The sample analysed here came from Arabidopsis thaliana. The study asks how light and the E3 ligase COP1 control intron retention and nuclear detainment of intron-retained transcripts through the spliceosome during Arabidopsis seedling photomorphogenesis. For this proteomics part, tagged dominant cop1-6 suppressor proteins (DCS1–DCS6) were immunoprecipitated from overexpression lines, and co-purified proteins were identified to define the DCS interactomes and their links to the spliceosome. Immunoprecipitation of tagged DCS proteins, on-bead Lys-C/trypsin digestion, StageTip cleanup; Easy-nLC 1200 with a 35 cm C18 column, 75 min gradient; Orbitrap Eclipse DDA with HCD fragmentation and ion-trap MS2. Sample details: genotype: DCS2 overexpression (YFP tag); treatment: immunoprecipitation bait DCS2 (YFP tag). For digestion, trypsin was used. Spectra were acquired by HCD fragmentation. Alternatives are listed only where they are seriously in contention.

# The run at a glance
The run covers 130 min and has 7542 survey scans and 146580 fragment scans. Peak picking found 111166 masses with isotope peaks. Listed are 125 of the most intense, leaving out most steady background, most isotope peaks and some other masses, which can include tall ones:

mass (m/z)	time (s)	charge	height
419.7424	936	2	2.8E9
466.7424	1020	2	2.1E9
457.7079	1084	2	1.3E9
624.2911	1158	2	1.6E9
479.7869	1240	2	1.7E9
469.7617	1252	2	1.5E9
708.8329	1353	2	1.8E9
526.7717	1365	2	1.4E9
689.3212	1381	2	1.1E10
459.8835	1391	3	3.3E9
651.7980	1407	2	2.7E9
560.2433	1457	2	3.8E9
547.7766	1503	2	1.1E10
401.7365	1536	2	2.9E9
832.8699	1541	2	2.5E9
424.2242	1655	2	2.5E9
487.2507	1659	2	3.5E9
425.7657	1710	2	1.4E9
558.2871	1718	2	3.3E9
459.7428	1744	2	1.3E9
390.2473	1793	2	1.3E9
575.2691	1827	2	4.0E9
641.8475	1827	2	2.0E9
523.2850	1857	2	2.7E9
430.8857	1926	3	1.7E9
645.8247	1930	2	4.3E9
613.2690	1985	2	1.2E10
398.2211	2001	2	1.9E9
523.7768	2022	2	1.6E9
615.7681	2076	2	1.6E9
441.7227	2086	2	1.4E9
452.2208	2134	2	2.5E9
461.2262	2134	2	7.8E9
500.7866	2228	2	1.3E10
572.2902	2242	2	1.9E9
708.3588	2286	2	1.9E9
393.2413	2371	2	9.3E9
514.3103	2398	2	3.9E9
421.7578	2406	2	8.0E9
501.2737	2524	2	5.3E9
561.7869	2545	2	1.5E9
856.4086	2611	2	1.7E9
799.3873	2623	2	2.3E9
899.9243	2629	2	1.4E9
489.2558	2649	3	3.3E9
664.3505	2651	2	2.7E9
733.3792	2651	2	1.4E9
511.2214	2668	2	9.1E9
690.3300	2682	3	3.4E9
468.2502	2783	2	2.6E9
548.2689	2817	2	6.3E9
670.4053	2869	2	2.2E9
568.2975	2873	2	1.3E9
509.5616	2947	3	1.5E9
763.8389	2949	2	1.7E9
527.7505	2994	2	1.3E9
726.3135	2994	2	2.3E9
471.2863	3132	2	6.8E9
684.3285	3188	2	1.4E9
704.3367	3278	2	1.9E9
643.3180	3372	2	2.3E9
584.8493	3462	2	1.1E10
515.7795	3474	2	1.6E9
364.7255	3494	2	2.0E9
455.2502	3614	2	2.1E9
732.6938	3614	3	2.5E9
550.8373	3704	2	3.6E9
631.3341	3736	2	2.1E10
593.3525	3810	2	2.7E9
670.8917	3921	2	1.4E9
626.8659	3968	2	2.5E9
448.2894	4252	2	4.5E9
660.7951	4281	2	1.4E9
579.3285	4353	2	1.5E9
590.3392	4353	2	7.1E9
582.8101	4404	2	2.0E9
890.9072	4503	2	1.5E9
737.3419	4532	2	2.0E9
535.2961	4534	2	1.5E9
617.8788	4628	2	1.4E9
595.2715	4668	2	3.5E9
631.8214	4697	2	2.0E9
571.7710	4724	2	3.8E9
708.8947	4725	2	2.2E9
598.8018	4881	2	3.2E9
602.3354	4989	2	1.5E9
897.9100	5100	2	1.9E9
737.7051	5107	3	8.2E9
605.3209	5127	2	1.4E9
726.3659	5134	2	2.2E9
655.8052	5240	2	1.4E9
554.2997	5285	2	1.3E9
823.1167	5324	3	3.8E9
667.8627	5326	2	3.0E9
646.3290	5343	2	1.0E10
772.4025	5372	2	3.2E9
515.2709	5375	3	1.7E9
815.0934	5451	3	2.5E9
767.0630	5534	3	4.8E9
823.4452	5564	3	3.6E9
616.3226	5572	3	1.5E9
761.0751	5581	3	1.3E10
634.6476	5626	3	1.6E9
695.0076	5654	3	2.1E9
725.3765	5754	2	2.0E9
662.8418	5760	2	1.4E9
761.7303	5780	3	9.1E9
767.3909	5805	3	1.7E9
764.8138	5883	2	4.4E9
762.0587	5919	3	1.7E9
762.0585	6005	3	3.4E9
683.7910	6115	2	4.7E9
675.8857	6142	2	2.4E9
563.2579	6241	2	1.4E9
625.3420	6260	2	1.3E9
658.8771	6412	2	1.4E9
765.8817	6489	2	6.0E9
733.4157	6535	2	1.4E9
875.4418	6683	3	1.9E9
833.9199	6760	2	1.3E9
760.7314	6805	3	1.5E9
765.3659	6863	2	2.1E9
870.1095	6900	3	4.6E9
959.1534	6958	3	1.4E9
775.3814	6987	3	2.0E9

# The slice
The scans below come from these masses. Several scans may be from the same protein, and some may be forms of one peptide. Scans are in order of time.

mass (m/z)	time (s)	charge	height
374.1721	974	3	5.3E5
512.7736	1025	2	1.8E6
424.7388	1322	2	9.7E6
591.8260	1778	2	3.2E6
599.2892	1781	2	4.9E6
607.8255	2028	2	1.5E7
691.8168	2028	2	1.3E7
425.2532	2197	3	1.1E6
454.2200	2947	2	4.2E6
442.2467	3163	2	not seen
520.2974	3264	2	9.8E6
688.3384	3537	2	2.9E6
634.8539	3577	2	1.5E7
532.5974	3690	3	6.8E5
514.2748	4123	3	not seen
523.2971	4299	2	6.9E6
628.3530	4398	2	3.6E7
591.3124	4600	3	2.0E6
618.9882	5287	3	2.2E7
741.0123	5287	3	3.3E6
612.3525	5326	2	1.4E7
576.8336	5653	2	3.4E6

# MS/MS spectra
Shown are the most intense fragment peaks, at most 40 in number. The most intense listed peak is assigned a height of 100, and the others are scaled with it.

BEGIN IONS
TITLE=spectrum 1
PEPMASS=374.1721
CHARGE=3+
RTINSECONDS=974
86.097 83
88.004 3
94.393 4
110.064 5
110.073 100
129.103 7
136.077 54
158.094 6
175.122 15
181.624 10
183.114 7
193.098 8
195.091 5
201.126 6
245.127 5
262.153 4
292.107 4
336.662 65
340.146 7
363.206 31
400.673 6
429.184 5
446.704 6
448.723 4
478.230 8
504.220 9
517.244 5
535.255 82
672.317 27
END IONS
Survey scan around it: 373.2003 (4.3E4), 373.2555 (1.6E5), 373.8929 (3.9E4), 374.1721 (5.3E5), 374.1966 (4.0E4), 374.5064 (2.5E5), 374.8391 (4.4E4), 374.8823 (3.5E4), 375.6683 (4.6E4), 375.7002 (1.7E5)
Assigned peaks: 175.122 -> y1 | 262.153 -> y2 | 363.206 -> y3 | 478.230 -> y4 | 535.255 -> y5 | 672.317 -> y6 | 336.662 -> y6^2 | 446.704 -> y8^2 | 504.220 -> y9^2 | 158.094 -> y1-17 | 245.127 -> y2-17 | 517.244 -> y5-18 | 201.126 -> a2 | 195.091 -> int. HG | 86.097 -> immonium L/I | 110.073 -> immonium H | 136.077 -> immonium Y
Candidate sequences:
1. LDGYHGDTSR: confident
Protein: Methionine aminopeptidase 1B, chloroplastic (MAP1B, Q9FV52)

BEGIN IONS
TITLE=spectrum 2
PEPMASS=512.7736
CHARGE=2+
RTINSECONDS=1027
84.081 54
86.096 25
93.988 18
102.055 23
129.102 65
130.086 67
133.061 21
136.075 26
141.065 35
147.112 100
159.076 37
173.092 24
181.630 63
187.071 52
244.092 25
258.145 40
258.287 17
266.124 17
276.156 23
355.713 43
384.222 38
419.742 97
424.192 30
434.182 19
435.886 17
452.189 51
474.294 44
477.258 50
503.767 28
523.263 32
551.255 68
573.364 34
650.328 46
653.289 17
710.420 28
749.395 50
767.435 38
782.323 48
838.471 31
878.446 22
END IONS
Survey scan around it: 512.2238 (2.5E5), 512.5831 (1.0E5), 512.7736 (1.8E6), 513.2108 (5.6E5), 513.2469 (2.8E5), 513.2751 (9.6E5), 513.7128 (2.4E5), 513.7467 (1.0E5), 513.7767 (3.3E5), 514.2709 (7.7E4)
Assigned peaks: 147.112 -> y1 | 276.156 -> y2 | 474.294 -> y4 | 573.364 -> y5 | 710.420 -> y6 | 355.713 -> y6^2 | 767.435 -> y7 | 384.222 -> y7^2 | 838.471 -> y8 | 419.742 -> y8^2 | 477.258 -> y9^2 | 187.071 -> b2 | 452.189 -> b5 | 551.255 -> b6 | 650.328 -> b7 | 749.395 -> b8 | 878.446 -> b9 | 129.102 -> y1-18 | 130.086 -> y1-17 | 258.145 -> y2-18 | 434.182 -> b5-18 | 159.076 -> a2 | 424.192 -> a5 | 523.263 -> a6 | 503.767 -> precursor-18^2 | 244.092 -> int. DAG | 266.124 -> int. AGH | 84.081 -> immonium K-17 | 102.055 -> immonium E
Candidate sequences:
1. ADAGHVVVEK: confident
Protein: Chloroplast stem-loop binding protein of 41 kDa a, chloroplastic (CSP41A, Q9LYA9)

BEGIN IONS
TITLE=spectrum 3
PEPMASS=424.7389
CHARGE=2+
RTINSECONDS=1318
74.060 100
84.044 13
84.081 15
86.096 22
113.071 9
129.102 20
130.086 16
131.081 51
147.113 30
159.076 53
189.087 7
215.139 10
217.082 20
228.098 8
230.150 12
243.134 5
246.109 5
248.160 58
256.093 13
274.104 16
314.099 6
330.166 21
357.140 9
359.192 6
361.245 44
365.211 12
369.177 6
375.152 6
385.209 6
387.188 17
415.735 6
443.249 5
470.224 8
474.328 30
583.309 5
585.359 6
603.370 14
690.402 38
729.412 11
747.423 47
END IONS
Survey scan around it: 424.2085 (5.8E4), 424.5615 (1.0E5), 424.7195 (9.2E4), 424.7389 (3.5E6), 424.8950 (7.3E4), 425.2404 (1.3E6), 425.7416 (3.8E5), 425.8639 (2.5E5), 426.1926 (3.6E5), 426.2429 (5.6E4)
Assigned peaks: 147.113 -> y1 | 248.160 -> y2 | 361.245 -> y3 | 474.328 -> y4 | 603.370 -> y5 | 690.402 -> y6 | 747.423 -> y7 | 159.076 -> b2 | 246.109 -> b3 | 375.152 -> b4 | 129.102 -> y1-18 | 130.086 -> y1-17 | 230.150 -> y2-18 | 585.359 -> y5-18 | 729.412 -> y7-18 | 365.211 -> y7-18^2 | 228.098 -> b3-18 | 357.140 -> b4-18 | 470.224 -> b5-18 | 583.309 -> b6-18 | 74.060 -> a1 | 131.081 -> a2 | 415.735 -> precursor-18^2 | 189.087 -> int. SE-28 | 215.139 -> int. LT | 217.082 -> int. SE | 243.134 -> int. EI | 256.093 -> int. GSE-18 | 274.104 -> int. GSE | 330.166 -> int. SEI | 387.188 -> int. GSEI | 443.249 -> int. SEIL | 84.044 -> immonium E-18 | 84.081 -> immonium K-17 | 86.096 -> immonium L/I
Candidate sequences:
1. TGSEILTK: confident
Protein: Methionine aminopeptidase 1B, chloroplastic (MAP1B, Q9FV52)

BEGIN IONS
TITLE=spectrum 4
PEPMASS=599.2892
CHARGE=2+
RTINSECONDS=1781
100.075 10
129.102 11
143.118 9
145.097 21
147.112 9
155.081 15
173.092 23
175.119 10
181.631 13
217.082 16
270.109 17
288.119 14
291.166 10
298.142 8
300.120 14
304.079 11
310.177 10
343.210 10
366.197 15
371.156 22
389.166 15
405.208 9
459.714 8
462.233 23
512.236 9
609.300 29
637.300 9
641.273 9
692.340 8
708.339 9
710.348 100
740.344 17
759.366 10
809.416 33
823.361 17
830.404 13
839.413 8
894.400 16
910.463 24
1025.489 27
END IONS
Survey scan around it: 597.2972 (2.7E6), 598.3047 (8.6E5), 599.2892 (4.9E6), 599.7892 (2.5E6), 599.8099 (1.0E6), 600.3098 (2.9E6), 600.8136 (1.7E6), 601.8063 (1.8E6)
Assigned peaks: 147.112 -> y1 | 291.166 -> y3 | 405.208 -> y4 | 462.233 -> y5 | 609.300 -> y6 | 710.348 -> y7 | 809.416 -> y8 | 910.463 -> y9 | 1025.489 -> y10 | 173.092 -> b2 | 288.119 -> b3 | 389.166 -> b4 | 129.102 -> y1-18 | 692.340 -> y7-18 | 155.081 -> b2-18 | 270.109 -> b3-18 | 371.156 -> b4-18 | 145.097 -> a2 | 217.082 -> int. TD
Candidate sequences:
1. ATDTVTFGNSGK: confident
Protein: Protein ASPARTIC PROTEASE IN GUARD CELL 1 (ASPG1, Q9LS40)

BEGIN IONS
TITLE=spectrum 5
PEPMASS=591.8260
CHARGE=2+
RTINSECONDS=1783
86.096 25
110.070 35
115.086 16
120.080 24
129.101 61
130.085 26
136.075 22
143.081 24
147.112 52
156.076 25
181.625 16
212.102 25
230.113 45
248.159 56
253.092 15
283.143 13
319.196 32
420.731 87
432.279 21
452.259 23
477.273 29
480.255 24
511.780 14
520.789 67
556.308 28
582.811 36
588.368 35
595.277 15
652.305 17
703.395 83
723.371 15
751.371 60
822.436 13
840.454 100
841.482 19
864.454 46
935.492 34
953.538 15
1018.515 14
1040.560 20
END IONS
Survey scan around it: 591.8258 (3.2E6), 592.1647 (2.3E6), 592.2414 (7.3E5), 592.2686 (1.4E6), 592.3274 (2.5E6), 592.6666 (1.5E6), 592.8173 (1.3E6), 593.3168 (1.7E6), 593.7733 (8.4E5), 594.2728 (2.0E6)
Assigned peaks: 147.112 -> y1 | 248.159 -> y2 | 319.196 -> y3 | 432.279 -> y4 | 588.368 -> y6 | 703.395 -> y7 | 840.454 -> y8 | 420.731 -> y8^2 | 953.538 -> y9 | 477.273 -> y9^2 | 1040.560 -> y10 | 520.789 -> y10^2 | 556.308 -> y11^2 | 143.081 -> b2 | 230.113 -> b3 | 480.255 -> b5 | 595.277 -> b6 | 652.305 -> b7 | 751.371 -> b8 | 864.454 -> b9 | 935.492 -> b10 | 129.101 -> y1-18 | 130.085 -> y1-17 | 822.436 -> y8-18 | 511.780 -> y10-18^2 | 212.102 -> b3-18 | 115.086 -> a2 | 452.259 -> a5 | 723.371 -> a8 | 253.092 -> int. HD | 86.096 -> immonium L/I | 110.070 -> immonium H
Candidate sequences:
1. AASLHDGVLATK: confident
Protein: Helicase ATP-binding domain-containing protein (AXX17_At5g33380, A0A178UJD5)

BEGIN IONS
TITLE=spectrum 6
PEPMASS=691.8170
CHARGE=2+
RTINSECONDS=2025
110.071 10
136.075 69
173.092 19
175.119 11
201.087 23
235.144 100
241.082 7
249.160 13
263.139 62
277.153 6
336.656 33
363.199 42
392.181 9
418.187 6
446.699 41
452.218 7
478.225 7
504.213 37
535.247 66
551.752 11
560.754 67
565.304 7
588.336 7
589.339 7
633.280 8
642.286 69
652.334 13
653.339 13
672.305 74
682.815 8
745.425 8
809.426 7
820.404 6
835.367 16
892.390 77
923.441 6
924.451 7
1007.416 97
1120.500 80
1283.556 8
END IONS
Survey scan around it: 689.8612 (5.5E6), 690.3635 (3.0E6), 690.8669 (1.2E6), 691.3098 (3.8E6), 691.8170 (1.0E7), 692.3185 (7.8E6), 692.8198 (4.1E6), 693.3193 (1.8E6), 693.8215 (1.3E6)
Against scan 1, this peptide measures about 262.12 Da heavier. Shared peaks include that scan's y1, y3, y4, y5, y6, y6^2, y8^2 and y9^2.
Assigned peaks: 175.119 -> y1 | 363.199 -> y3 | 478.225 -> y4 | 535.247 -> y5 | 672.305 -> y6 | 336.656 -> y6^2 | 835.367 -> y7 | 418.187 -> y7^2 | 892.390 -> y8 | 446.699 -> y8^2 | 1007.416 -> y9 | 504.213 -> y9^2 | 1120.500 -> y10 | 560.754 -> y10^2 | 1283.556 -> y11 | 642.286 -> y11^2 | 263.139 -> b2 | 551.752 -> y10-18^2 | 633.280 -> y11-18^2 | 235.144 -> a2 | 682.815 -> precursor-18^2 | 249.160 -> int. YL-28 | 277.153 -> int. YL | 392.181 -> int. YLD | 110.071 -> immonium H | 136.075 -> immonium Y
Candidate sequences:
1. VYLDGYHGDTSR: confident
Protein: Methionine aminopeptidase 1B, chloroplastic (MAP1B, Q9FV52)

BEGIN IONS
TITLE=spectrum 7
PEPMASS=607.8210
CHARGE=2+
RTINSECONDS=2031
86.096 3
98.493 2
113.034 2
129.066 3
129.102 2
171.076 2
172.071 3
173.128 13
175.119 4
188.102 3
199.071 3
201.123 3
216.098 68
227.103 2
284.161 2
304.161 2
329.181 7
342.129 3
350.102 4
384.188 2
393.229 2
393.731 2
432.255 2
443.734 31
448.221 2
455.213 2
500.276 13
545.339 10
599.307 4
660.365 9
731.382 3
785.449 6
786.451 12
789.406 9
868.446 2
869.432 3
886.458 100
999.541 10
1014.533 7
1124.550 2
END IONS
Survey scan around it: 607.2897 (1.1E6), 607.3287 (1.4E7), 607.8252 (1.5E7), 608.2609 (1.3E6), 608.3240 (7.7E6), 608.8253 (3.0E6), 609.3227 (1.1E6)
Assigned peaks: 175.119 -> y1 | 304.161 -> y2 | 432.255 -> y3 | 545.339 -> y4 | 660.365 -> y5 | 789.406 -> y6 | 886.458 -> y7 | 443.734 -> y7^2 | 999.541 -> y8 | 500.276 -> y8^2 | 216.098 -> b2 | 329.181 -> b3 | 868.446 -> y7-18 | 869.432 -> y7-17 | 199.071 -> b2-17 | 188.102 -> a2 | 599.307 -> precursor-17^2 | 227.103 -> int. PE | 342.129 -> int. PED | 455.213 -> int. LPED | 86.096 -> immonium L/I
Candidate sequences:
1. TNLPEDLKER: confident
Protein: Chloroplast stem-loop binding protein of 41 kDa a, chloroplastic (CSP41A, Q9LYA9)

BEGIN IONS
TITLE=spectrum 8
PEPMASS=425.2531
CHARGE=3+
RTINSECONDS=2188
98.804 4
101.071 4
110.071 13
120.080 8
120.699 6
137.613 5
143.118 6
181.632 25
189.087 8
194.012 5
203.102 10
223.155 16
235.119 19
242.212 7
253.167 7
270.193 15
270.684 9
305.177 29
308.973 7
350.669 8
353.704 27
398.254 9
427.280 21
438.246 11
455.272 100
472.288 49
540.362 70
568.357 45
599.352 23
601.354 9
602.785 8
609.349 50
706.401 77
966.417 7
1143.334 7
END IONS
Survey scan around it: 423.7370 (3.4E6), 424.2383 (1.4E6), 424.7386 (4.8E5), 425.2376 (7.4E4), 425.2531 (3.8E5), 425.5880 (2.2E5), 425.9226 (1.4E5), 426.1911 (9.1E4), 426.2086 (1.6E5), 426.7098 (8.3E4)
Assigned peaks: 203.102 -> y2 | 472.288 -> y4 | 609.349 -> y5 | 305.177 -> y5^2 | 706.401 -> y6 | 353.704 -> y6^2 | 270.193 -> b2 | 398.254 -> b3 | 455.272 -> b4 | 568.357 -> b5 | 253.167 -> b2-17 | 438.246 -> b4-17 | 427.280 -> a4 | 540.362 -> a5 | 235.119 -> int. PH | 601.354 -> int. PHLRP | 101.071 -> immonium Q | 110.071 -> immonium H
Candidate sequences:
1. RIQGIPHLRPS: confident
Protein: Large ribosomal subunit protein eL34z (RPL34A, Q42351)

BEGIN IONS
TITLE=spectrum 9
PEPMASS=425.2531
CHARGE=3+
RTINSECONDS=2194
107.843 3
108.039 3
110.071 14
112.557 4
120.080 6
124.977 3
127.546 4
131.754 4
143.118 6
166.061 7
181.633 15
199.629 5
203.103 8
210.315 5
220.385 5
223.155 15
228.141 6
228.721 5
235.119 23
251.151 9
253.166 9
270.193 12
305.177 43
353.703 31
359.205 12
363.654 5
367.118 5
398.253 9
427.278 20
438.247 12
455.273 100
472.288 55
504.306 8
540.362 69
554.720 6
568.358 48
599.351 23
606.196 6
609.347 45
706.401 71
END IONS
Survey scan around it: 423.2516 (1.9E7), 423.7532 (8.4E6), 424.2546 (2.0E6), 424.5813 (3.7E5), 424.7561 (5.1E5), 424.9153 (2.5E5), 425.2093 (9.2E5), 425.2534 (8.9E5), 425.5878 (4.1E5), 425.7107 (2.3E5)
Same precursor as scan 8 and at about the same time. Recurring here: that scan's b4, b5, y2, y4, y5, y5^2, y6 and y6^2.
Assigned peaks: 203.103 -> y2 | 359.205 -> y3 | 472.288 -> y4 | 609.347 -> y5 | 305.177 -> y5^2 | 706.401 -> y6 | 353.703 -> y6^2 | 270.193 -> b2 | 398.253 -> b3 | 199.629 -> b3^2 | 455.273 -> b4 | 228.141 -> b4^2 | 568.358 -> b5 | 253.166 -> b2-17 | 438.247 -> b4-17 | 427.278 -> a4 | 540.362 -> a5 | 223.155 -> int. HL-28 | 235.119 -> int. PH | 251.151 -> int. HL | 504.306 -> int. PHLR | 110.071 -> immonium H
Candidate sequences:
1. RIQGIPHLRPS: confident
Protein: Large ribosomal subunit protein eL34z (RPL34A, Q42351)

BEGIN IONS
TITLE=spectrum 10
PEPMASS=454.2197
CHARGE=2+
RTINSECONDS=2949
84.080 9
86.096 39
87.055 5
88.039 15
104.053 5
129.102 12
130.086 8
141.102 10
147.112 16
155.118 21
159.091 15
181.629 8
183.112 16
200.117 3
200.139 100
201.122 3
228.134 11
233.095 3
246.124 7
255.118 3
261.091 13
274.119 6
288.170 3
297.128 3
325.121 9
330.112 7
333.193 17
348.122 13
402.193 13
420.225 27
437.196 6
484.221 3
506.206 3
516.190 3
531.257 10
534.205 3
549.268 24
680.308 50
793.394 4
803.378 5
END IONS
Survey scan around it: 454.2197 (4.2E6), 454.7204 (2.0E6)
Assigned peaks: 147.112 -> y1 | 333.193 -> y2 | 420.225 -> y3 | 549.268 -> y4 | 680.308 -> y5 | 793.394 -> y6 | 228.134 -> b2 | 129.102 -> y1-18 | 130.086 -> y1-17 | 531.257 -> y4-18 | 87.055 -> a1 | 200.139 -> a2 | 233.095 -> int. ME-28 | 246.124 -> int. SW-28 | 261.091 -> int. ME | 274.119 -> int. SW | 330.112 -> int. MES-18 | 348.122 -> int. MES | 534.205 -> int. MESW | 84.080 -> immonium K-17 | 86.096 -> immonium L/I | 104.053 -> immonium M | 159.091 -> immonium W
Candidate sequences:
1. NIMESWK: confident
Protein: Helicase ATP-binding domain-containing protein (AXX17_At5g33380, A0A178UJD5)

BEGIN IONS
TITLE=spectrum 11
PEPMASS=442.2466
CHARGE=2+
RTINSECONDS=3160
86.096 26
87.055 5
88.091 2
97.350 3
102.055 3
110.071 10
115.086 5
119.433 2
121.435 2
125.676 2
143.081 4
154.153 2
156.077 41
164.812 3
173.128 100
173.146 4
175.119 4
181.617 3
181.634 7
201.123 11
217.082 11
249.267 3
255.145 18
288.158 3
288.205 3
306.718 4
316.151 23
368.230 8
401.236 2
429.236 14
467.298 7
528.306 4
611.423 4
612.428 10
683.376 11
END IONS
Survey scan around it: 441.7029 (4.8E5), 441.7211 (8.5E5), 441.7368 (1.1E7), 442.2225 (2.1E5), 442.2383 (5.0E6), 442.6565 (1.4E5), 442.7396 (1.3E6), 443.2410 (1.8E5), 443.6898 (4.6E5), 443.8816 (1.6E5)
Assigned peaks: 156.077 -> y1 | 255.145 -> y2 | 368.230 -> y3 | 467.298 -> y4 | 683.376 -> y6 | 201.123 -> b2 | 288.158 -> b3 | 173.128 -> a2 | 217.082 -> int. SE | 316.151 -> int. SEV | 429.236 -> int. LSEV | 86.096 -> immonium L/I | 102.055 -> immonium E | 110.071 -> immonium H
Candidate sequences:
1. SLSEVLVH: confident
Protein: glutamate-1-semialdehyde 2,1-aminomutase (AT9943_LOCUS13094, A0A7G2ESI9)

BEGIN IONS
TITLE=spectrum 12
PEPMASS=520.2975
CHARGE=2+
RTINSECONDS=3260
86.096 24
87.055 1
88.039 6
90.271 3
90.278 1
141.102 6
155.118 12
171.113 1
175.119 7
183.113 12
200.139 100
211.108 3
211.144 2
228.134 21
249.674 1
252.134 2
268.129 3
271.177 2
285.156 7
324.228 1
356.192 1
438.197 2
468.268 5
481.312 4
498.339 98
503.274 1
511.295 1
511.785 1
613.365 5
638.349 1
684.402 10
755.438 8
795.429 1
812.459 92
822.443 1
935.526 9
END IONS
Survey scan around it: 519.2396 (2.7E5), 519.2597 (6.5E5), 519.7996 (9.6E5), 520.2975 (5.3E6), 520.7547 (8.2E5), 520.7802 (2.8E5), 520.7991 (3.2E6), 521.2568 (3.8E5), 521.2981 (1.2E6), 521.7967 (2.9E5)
Assigned peaks: 175.119 -> y1 | 498.339 -> y4 | 613.365 -> y5 | 684.402 -> y6 | 755.438 -> y7 | 812.459 -> y8 | 228.134 -> b2 | 285.156 -> b3 | 356.192 -> b4 | 271.177 -> y2-17 | 481.312 -> y4-17 | 795.429 -> y8-17 | 211.108 -> b2-17 | 268.129 -> b3-17 | 87.055 -> a1 | 200.139 -> a2 | 511.295 -> precursor-18^2 | 511.785 -> precursor-17^2 | 171.113 -> int. IG | 211.144 -> int. PL | 324.228 -> int. PLI | 86.096 -> immonium L/I | 88.039 -> immonium D
Candidate sequences:
1. NIGAADPLIR: confident
Protein: Helicase ATP-binding domain-containing protein (AXX17_At5g33380, A0A178UJD5)

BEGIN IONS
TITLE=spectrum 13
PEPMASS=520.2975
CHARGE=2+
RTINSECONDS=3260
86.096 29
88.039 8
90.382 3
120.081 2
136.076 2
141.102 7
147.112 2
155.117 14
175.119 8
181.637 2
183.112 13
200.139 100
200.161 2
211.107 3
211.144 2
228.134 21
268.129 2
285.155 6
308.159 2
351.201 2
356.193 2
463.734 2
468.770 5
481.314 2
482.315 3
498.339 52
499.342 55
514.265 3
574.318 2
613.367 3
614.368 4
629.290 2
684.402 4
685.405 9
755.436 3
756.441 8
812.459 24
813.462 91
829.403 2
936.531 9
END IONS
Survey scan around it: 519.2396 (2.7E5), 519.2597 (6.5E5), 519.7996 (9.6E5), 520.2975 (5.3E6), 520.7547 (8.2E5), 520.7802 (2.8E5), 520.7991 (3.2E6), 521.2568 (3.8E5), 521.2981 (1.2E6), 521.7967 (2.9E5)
The same precursor as scan 12 and at about the same time. The peaks in common include scan 12's b3, b4, y1, y4, y5, y6, y7 and y8.
Assigned peaks: 175.119 -> y1 | 498.339 -> y4 | 613.367 -> y5 | 684.402 -> y6 | 755.436 -> y7 | 812.459 -> y8 | 228.134 -> b2 | 285.155 -> b3 | 356.193 -> b4 | 481.314 -> y4-17 | 211.107 -> b2-17 | 268.129 -> b3-17 | 200.139 -> a2 | 211.144 -> int. PL | 86.096 -> immonium L/I | 88.039 -> immonium D
Candidate sequences:
1. NIGAADPLIR: confident
Protein: Helicase ATP-binding domain-containing protein (AXX17_At5g33380, A0A178UJD5)

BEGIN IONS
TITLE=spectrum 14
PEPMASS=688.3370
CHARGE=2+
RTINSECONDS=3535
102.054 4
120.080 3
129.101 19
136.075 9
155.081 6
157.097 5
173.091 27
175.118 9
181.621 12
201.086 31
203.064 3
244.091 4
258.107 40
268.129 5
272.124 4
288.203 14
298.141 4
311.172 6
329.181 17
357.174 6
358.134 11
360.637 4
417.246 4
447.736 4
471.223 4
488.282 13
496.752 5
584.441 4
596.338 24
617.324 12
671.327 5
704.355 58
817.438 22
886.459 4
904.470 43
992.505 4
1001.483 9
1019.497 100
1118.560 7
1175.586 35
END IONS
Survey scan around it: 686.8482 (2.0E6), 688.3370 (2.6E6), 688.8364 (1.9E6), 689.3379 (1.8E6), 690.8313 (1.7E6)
Assigned peaks: 175.118 -> y1 | 288.203 -> y2 | 417.246 -> y3 | 488.282 -> y4 | 617.324 -> y5 | 704.355 -> y6 | 817.438 -> y7 | 904.470 -> y8 | 1019.497 -> y9 | 1118.560 -> y10 | 1175.586 -> y11 | 201.086 -> b2 | 258.107 -> b3 | 357.174 -> b4 | 886.459 -> y8-18 | 1001.483 -> y9-18 | 173.091 -> a2 | 329.181 -> a4 | 129.101 -> int. GV-28 | 157.097 -> int. GV | 203.064 -> int. DS | 272.124 -> int. GVD | 102.054 -> immonium E
Candidate sequences:
1. AEGVDSLSEAELR: confident
Protein: Mitochondrial proton/calcium exchanger protein (AT9943_LOCUS14071, A0A7G2EVE8)

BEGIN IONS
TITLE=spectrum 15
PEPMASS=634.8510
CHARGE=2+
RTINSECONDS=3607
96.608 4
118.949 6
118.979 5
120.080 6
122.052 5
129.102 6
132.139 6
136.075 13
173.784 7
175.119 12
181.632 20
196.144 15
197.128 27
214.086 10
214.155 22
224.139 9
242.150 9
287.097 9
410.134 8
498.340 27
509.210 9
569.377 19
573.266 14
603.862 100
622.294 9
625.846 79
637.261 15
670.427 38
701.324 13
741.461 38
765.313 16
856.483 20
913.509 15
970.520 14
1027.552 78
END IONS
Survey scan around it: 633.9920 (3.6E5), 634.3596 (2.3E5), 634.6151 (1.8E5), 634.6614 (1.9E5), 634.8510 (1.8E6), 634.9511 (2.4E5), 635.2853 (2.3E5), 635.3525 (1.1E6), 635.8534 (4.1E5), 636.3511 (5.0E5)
Assigned peaks: 175.119 -> y1 | 498.340 -> y4 | 569.377 -> y5 | 670.427 -> y6 | 741.461 -> y7 | 856.483 -> y8 | 913.509 -> y9 | 1027.552 -> y11 | 242.150 -> b2 | 224.139 -> b2-18 | 214.155 -> a2 | 625.846 -> precursor-18^2 | 287.097 -> int. GGGD
Candidate sequences:
1. QLGGGDATAPLLR: confident
Protein: Protein ASPARTIC PROTEASE IN GUARD CELL 1 (ASPG1, Q9LS40)

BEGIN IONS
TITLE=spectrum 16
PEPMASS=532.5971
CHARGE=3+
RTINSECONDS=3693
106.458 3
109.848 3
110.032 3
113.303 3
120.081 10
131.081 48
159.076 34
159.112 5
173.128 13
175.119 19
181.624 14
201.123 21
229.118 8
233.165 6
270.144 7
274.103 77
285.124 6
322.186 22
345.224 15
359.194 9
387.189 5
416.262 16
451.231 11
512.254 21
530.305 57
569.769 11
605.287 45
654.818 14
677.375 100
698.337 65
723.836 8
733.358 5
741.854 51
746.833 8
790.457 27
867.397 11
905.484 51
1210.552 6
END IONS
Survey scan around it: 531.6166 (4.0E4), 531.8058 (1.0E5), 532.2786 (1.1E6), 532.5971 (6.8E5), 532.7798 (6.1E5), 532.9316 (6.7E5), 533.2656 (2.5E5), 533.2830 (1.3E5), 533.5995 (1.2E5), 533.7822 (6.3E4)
Assigned peaks: 175.119 -> y1 | 322.186 -> y2 | 451.231 -> y3 | 867.397 -> y7 | 512.254 -> y8^2 | 569.769 -> y9^2 | 605.287 -> y10^2 | 654.818 -> y11^2 | 698.337 -> y12^2 | 741.854 -> y13^2 | 201.123 -> b2 | 270.144 -> b3-18 | 173.128 -> a2 | 120.081 -> immonium F
Candidate sequences:
1. LSSVADRPFGDEFR: confident
Protein: TraB family protein (MSG15.11, Q9FJ89)

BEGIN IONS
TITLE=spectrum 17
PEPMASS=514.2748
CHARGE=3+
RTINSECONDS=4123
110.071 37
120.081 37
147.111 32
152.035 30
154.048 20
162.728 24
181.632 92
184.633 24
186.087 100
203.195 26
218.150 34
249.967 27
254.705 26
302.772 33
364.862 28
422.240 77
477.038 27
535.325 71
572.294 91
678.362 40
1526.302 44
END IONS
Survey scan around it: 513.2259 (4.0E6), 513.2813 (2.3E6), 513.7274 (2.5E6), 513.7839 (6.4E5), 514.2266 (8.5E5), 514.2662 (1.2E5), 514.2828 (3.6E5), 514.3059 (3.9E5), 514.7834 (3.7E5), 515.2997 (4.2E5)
Assigned peaks: 147.111 -> y1 | 218.150 -> y2 | 422.240 -> y4 | 535.325 -> y5 | 572.294 -> y10^2 | 186.087 -> b2 | 110.071 -> immonium H | 120.081 -> immonium F
Candidate sequences:
1. GQIVHNDELLGFAK: probable
Protein: Mitochondrial proton/calcium exchanger protein (AT9943_LOCUS14071, A0A7G2EVE8)

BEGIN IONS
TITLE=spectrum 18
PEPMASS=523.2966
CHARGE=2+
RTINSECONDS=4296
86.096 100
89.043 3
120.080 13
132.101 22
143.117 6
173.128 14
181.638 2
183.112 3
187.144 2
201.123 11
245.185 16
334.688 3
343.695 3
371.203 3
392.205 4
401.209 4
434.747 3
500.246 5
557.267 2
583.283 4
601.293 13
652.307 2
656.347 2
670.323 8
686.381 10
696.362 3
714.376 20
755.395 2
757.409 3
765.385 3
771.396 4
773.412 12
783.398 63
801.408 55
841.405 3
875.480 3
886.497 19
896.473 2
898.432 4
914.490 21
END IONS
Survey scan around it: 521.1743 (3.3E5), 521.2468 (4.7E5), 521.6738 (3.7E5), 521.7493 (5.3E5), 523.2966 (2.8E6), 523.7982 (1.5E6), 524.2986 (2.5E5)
Assigned peaks: 132.101 -> y1 | 245.185 -> y2 | 371.203 -> b3 | 500.246 -> b4 | 601.293 -> b5 | 714.376 -> b6 | 801.408 -> b7 | 401.209 -> b7^2 | 914.490 -> b8 | 583.283 -> b5-18 | 696.362 -> b6-18 | 783.398 -> b7-18 | 392.205 -> b7-18^2 | 686.381 -> a6 | 773.412 -> a7 | 886.497 -> a8 | 173.128 -> int. LS-28 | 183.112 -> int. LS-18 | 201.123 -> int. LS | 86.096 -> immonium L/I
Candidate sequences:
1. VRDETLSLL: confident
Protein: ATP-dependent Clp protease ATP-binding subunit CLPT1, chloroplastic (CLPT1, Q93WL3)

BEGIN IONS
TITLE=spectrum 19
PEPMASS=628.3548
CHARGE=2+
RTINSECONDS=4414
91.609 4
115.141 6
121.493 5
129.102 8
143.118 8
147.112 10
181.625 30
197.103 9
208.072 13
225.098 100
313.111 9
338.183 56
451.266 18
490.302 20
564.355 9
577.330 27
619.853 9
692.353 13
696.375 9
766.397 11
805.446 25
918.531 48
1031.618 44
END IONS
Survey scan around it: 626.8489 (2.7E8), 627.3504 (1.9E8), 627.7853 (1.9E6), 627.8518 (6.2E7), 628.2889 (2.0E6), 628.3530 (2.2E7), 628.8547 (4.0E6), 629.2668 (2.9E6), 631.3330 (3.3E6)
Assigned peaks: 147.112 -> y1 | 490.302 -> y4 | 577.330 -> y5 | 692.353 -> y6 | 805.446 -> y7 | 918.531 -> y8 | 1031.618 -> y9 | 225.098 -> b2 | 338.183 -> b3 | 451.266 -> b4 | 564.355 -> b5 | 766.397 -> b7 | 129.102 -> y1-18 | 197.103 -> a2 | 619.853 -> precursor-17^2
Candidate sequences:
1. SHLLIDSPFVK: confident
Protein: Helicase ATP-binding domain-containing protein (AXX17_At5g33380, A0A178UJD5)

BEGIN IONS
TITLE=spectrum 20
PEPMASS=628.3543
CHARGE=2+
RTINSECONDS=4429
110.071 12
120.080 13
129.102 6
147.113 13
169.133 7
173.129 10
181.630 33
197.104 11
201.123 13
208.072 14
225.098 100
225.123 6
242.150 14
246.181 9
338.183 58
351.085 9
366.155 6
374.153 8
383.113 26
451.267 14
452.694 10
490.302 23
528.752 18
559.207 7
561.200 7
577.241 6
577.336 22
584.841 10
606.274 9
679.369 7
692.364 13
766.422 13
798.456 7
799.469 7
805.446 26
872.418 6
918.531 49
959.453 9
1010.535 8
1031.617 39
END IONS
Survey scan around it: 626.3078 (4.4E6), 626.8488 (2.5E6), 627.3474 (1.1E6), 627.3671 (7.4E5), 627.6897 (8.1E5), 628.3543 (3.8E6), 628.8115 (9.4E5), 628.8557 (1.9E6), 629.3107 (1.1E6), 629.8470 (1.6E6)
The same precursor as scan 19 and at about the same time. The peaks in common include that scan's b4, y1, y4, y5, y6, y7, y8 and y9.
Assigned peaks: 147.113 -> y1 | 246.181 -> y2 | 490.302 -> y4 | 577.336 -> y5 | 692.364 -> y6 | 805.446 -> y7 | 918.531 -> y8 | 1031.617 -> y9 | 584.841 -> y10^2 | 225.098 -> b2 | 338.183 -> b3 | 451.267 -> b4 | 679.369 -> b6 | 1010.535 -> b9 | 129.102 -> y1-18 | 197.104 -> a2 | 110.071 -> immonium H | 120.080 -> immonium F
Candidate sequences:
1. SHLLIDSPFVK: confident
Protein: Helicase ATP-binding domain-containing protein (AXX17_At5g33380, A0A178UJD5)

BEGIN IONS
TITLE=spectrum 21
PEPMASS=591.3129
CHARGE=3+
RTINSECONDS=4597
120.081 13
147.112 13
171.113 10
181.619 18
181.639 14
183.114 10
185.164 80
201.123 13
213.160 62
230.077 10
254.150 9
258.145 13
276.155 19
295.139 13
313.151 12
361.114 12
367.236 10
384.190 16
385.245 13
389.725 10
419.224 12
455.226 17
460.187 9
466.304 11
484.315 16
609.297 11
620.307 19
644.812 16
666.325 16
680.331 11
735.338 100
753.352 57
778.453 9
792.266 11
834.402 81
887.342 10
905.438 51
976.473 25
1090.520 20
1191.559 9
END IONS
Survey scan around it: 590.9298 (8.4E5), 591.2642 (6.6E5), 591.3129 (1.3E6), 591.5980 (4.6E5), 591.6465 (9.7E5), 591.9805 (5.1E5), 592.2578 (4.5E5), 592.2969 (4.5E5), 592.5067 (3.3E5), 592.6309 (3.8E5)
Assigned peaks: 147.112 -> y1 | 276.155 -> y2 | 620.307 -> y5 | 735.338 -> y6 | 834.402 -> y7 | 905.438 -> y8 | 976.473 -> y9 | 1090.520 -> y10 | 1191.559 -> y11 | 644.812 -> y12^2 | 680.331 -> y13^2 | 213.160 -> b2 | 484.315 -> b5 | 258.145 -> y2-18 | 466.304 -> b5-18 | 185.164 -> a2 | 171.113 -> int. AV | 183.114 -> int. VT-18 | 201.123 -> int. VT | 230.077 -> int. DN | 295.139 -> int. PTN-18 | 313.151 -> int. PTN | 361.114 -> int. DNM | 384.190 -> int. APTN | 385.245 -> int. LVTA | 455.226 -> int. PTNAA | 460.187 -> int. VDNM
Candidate sequences:
1. VLVTAPTNAAVDNMVEK: confident
Protein: Helicase ATP-binding domain-containing protein (AXX17_At5g33380, A0A178UJD5)

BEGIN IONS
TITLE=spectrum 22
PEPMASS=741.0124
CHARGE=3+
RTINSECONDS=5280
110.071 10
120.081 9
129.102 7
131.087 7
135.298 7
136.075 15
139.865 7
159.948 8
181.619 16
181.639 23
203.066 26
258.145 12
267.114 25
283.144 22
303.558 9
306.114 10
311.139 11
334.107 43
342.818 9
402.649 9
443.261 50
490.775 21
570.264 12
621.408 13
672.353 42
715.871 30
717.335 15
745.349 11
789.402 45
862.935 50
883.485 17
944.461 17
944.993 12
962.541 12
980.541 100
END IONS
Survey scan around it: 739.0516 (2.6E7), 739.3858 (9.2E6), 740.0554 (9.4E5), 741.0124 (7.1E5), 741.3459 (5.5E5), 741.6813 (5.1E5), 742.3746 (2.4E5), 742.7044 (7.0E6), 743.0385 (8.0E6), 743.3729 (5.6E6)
Assigned peaks: 443.261 -> y4 | 883.485 -> y8 | 980.541 -> y9 | 490.775 -> y9^2 | 672.353 -> y12^2 | 715.871 -> y13^2 | 789.402 -> y14^2 | 862.935 -> y15^2 | 944.461 -> y16^2 | 203.066 -> b2 | 334.107 -> b3 | 129.102 -> y1-18 | 258.145 -> y2-17 | 962.541 -> y9-18 | 306.114 -> a3 | 283.144 -> int. YF-28 | 311.139 -> int. YF | 110.071 -> immonium H | 120.081 -> immonium F | 136.075 -> immonium Y
Candidate sequences:
1. SDMYFFSPEHPPLTEPAQK: confident
Protein: ATP-dependent Clp protease ATP-binding subunit CLPT1, chloroplastic (CLPT1, Q93WL3)

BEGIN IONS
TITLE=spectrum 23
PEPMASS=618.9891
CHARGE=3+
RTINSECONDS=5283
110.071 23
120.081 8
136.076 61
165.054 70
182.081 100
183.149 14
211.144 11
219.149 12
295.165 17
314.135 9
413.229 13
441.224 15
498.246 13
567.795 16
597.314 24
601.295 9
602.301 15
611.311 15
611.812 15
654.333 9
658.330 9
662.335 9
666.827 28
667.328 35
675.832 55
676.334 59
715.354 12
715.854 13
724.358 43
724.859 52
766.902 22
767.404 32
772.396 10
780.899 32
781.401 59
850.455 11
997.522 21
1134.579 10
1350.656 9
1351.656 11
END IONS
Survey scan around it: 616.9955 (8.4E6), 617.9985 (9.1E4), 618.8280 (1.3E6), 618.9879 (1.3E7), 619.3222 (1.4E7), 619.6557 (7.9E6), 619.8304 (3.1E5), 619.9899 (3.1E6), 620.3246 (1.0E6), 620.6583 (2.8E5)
Assigned peaks: 182.081 -> y1 | 295.165 -> y2 | 441.224 -> b4 | 498.246 -> b5 | 597.314 -> b6 | 654.333 -> b7 | 850.455 -> b9 | 997.522 -> b10 | 1134.579 -> b11 | 567.795 -> b11^2 | 611.311 -> b12^2 | 1350.656 -> b13 | 675.832 -> b13^2 | 724.358 -> b14^2 | 780.899 -> b15^2 | 602.301 -> b12-18^2 | 666.827 -> b13-18^2 | 715.354 -> b14-18^2 | 219.149 -> a2 | 413.229 -> a4 | 183.149 -> int. PL-28 | 211.144 -> int. PL | 314.135 -> int. SEP | 110.071 -> immonium H | 120.081 -> immonium F | 136.076 -> immonium Y | 611.812 -> b12^2 M+1 | 667.328 -> b13-18^2 M+1 | 676.334 -> b13^2 M+1 | 715.854 -> b14-18^2 M+1 | 724.859 -> b14^2 M+1 | 781.401 -> b15^2 M+1 | 1351.656 -> b13 M+1
Candidate sequences:
1. FVGHGVGPVFHSEPLIY: confident
Protein: Methionine aminopeptidase 1B, chloroplastic (MAP1B, Q9FV52)

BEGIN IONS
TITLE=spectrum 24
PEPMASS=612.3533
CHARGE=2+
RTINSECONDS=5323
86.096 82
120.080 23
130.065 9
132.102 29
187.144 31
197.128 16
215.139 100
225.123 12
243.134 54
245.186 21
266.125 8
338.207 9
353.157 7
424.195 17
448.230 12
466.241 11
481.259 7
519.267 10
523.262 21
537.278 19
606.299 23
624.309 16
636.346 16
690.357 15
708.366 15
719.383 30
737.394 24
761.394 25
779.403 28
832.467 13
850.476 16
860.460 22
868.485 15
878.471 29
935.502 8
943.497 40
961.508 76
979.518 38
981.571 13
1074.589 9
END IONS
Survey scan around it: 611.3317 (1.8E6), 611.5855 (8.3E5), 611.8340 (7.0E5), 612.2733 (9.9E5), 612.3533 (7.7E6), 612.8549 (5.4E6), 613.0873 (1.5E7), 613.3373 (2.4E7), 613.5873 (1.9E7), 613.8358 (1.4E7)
Assigned peaks: 132.102 -> y1 | 245.186 -> y2 | 868.485 -> y9 | 981.571 -> y10 | 243.134 -> b2 | 708.366 -> b7 | 779.403 -> b8 | 878.471 -> b9 | 979.518 -> b10 | 850.476 -> y9-18 | 225.123 -> b2-18 | 338.207 -> b3-18 | 690.357 -> b7-18 | 761.394 -> b8-18 | 860.460 -> b9-18 | 961.508 -> b10-18 | 481.259 -> b10-18^2 | 1074.589 -> b11-18 | 215.139 -> a2 | 266.125 -> int. AGH | 353.157 -> int. SAGH | 86.096 -> immonium L/I
Candidate sequences:
1. ELLSAGHAVTIL: confident
Protein: Chloroplast stem-loop binding protein of 41 kDa a, chloroplastic (CSP41A, Q9LYA9)

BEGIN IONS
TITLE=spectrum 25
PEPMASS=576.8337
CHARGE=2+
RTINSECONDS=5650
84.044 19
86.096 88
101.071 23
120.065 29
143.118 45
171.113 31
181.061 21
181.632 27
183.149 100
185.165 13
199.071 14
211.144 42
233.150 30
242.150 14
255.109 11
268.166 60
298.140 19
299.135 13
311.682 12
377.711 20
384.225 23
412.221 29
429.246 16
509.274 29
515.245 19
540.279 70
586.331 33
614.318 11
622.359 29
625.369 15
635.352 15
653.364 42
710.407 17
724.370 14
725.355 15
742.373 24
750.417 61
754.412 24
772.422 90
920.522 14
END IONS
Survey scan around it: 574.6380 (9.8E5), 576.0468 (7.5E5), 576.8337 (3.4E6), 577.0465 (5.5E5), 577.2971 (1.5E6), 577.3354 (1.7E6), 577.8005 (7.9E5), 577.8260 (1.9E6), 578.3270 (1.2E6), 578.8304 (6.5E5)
Assigned peaks: 120.065 -> y1 | 233.150 -> y2 | 772.422 -> y8 | 171.113 -> b2 | 268.166 -> b3 | 622.359 -> b7 | 920.522 -> b10 | 754.412 -> y8-18 | 143.118 -> a2 | 299.135 -> int. PGSG | 412.221 -> int. PGSGL | 509.274 -> int. PIPGSG | 540.279 -> int. PGSGLQ | 84.044 -> immonium Q-17 | 86.096 -> immonium L/I | 101.071 -> immonium Q
Candidate sequences:
1. AVPIPGSGLQLT: confident
Protein: Chloroplast stem-loop binding protein of 41 kDa a, chloroplastic (CSP41A, Q9LYA9)

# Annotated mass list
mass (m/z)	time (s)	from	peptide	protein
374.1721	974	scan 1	LDGYHGDTSR	MAP1B
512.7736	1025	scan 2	ADAGHVVVEK	CSP41A
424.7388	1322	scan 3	TGSEILTK	MAP1B
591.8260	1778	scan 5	AASLHDGVLATK	Helicase ATP-binding domain-containing protein (A0A178UJD5)
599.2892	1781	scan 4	ATDTVTFGNSGK	ASPG1
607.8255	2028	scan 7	TNLPEDLKER	CSP41A
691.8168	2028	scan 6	VYLDGYHGDTSR	MAP1B
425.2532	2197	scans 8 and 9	RIQGIPHLRPS	RPL34A
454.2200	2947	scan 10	NIMESWK	Helicase ATP-binding domain-containing protein (A0A178UJD5)
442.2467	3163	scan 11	SLSEVLVH	glutamate-1-semialdehyde 2,1-aminomutase (A0A7G2ESI9)
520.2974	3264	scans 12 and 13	NIGAADPLIR	Helicase ATP-binding domain-containing protein (A0A178UJD5)
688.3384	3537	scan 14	AEGVDSLSEAELR	Mitochondrial proton/calcium exchanger protein (A0A7G2EVE8)
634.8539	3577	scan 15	QLGGGDATAPLLR	ASPG1
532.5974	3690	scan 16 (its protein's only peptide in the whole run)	LSSVADRPFGDEFR	MSG15.11 (rests on one peptide)
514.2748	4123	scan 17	GQIVHNDELLGFAK	Mitochondrial proton/calcium exchanger protein (A0A7G2EVE8)
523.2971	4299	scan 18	VRDETLSLL	CLPT1
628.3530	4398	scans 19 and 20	SHLLIDSPFVK	Helicase ATP-binding domain-containing protein (A0A178UJD5)
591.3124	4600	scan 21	VLVTAPTNAAVDNMVEK	Helicase ATP-binding domain-containing protein (A0A178UJD5)
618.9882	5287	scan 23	FVGHGVGPVFHSEPLIY	MAP1B
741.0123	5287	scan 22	SDMYFFSPEHPPLTEPAQK	CLPT1
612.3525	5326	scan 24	ELLSAGHAVTIL	CSP41A
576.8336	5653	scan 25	AVPIPGSGLQLT	CSP41A

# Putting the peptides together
- Scans 1, 3, 6 and 23: 4 peptides of Methionine aminopeptidase 1B, chloroplastic (MAP1B, Q9FV52). These scans cover residues 219-230, 287-303 and 361-368 of its 369 residues.
- Scans 2, 7, 24 and 25: 4 peptides of Chloroplast stem-loop binding protein of 41 kDa a, chloroplastic (CSP41A, Q9LYA9). These scans cover residues 102-113, 212-221, 260-271 and 365-374 of its 406 residues.
- Scans 4 and 15: 2 peptides of Protein ASPARTIC PROTEASE IN GUARD CELL 1 (ASPG1, Q9LS40). These scans cover residues 252-263 and 325-337 of its 500 residues.
- Scans 5, 10, 12, 13, 19, 20 and 21: 5 peptides of Helicase ATP-binding domain-containing protein (AXX17_At5g33380, A0A178UJD5). These scans cover residues 210-216, 534-550, 648-657, 719-730 and 762-772 of its 961 residues.
- Scans 14 and 17: 2 peptides of Mitochondrial proton/calcium exchanger protein (AT9943_LOCUS14071, A0A7G2EVE8). These scans cover residues 351-364 and 418-430 of its 755 residues.
- Scans 18 and 22: 2 peptides of ATP-dependent Clp protease ATP-binding subunit CLPT1, chloroplastic (CLPT1, Q93WL3). These scans cover residues 140-148 and 151-169 of its 238 residues.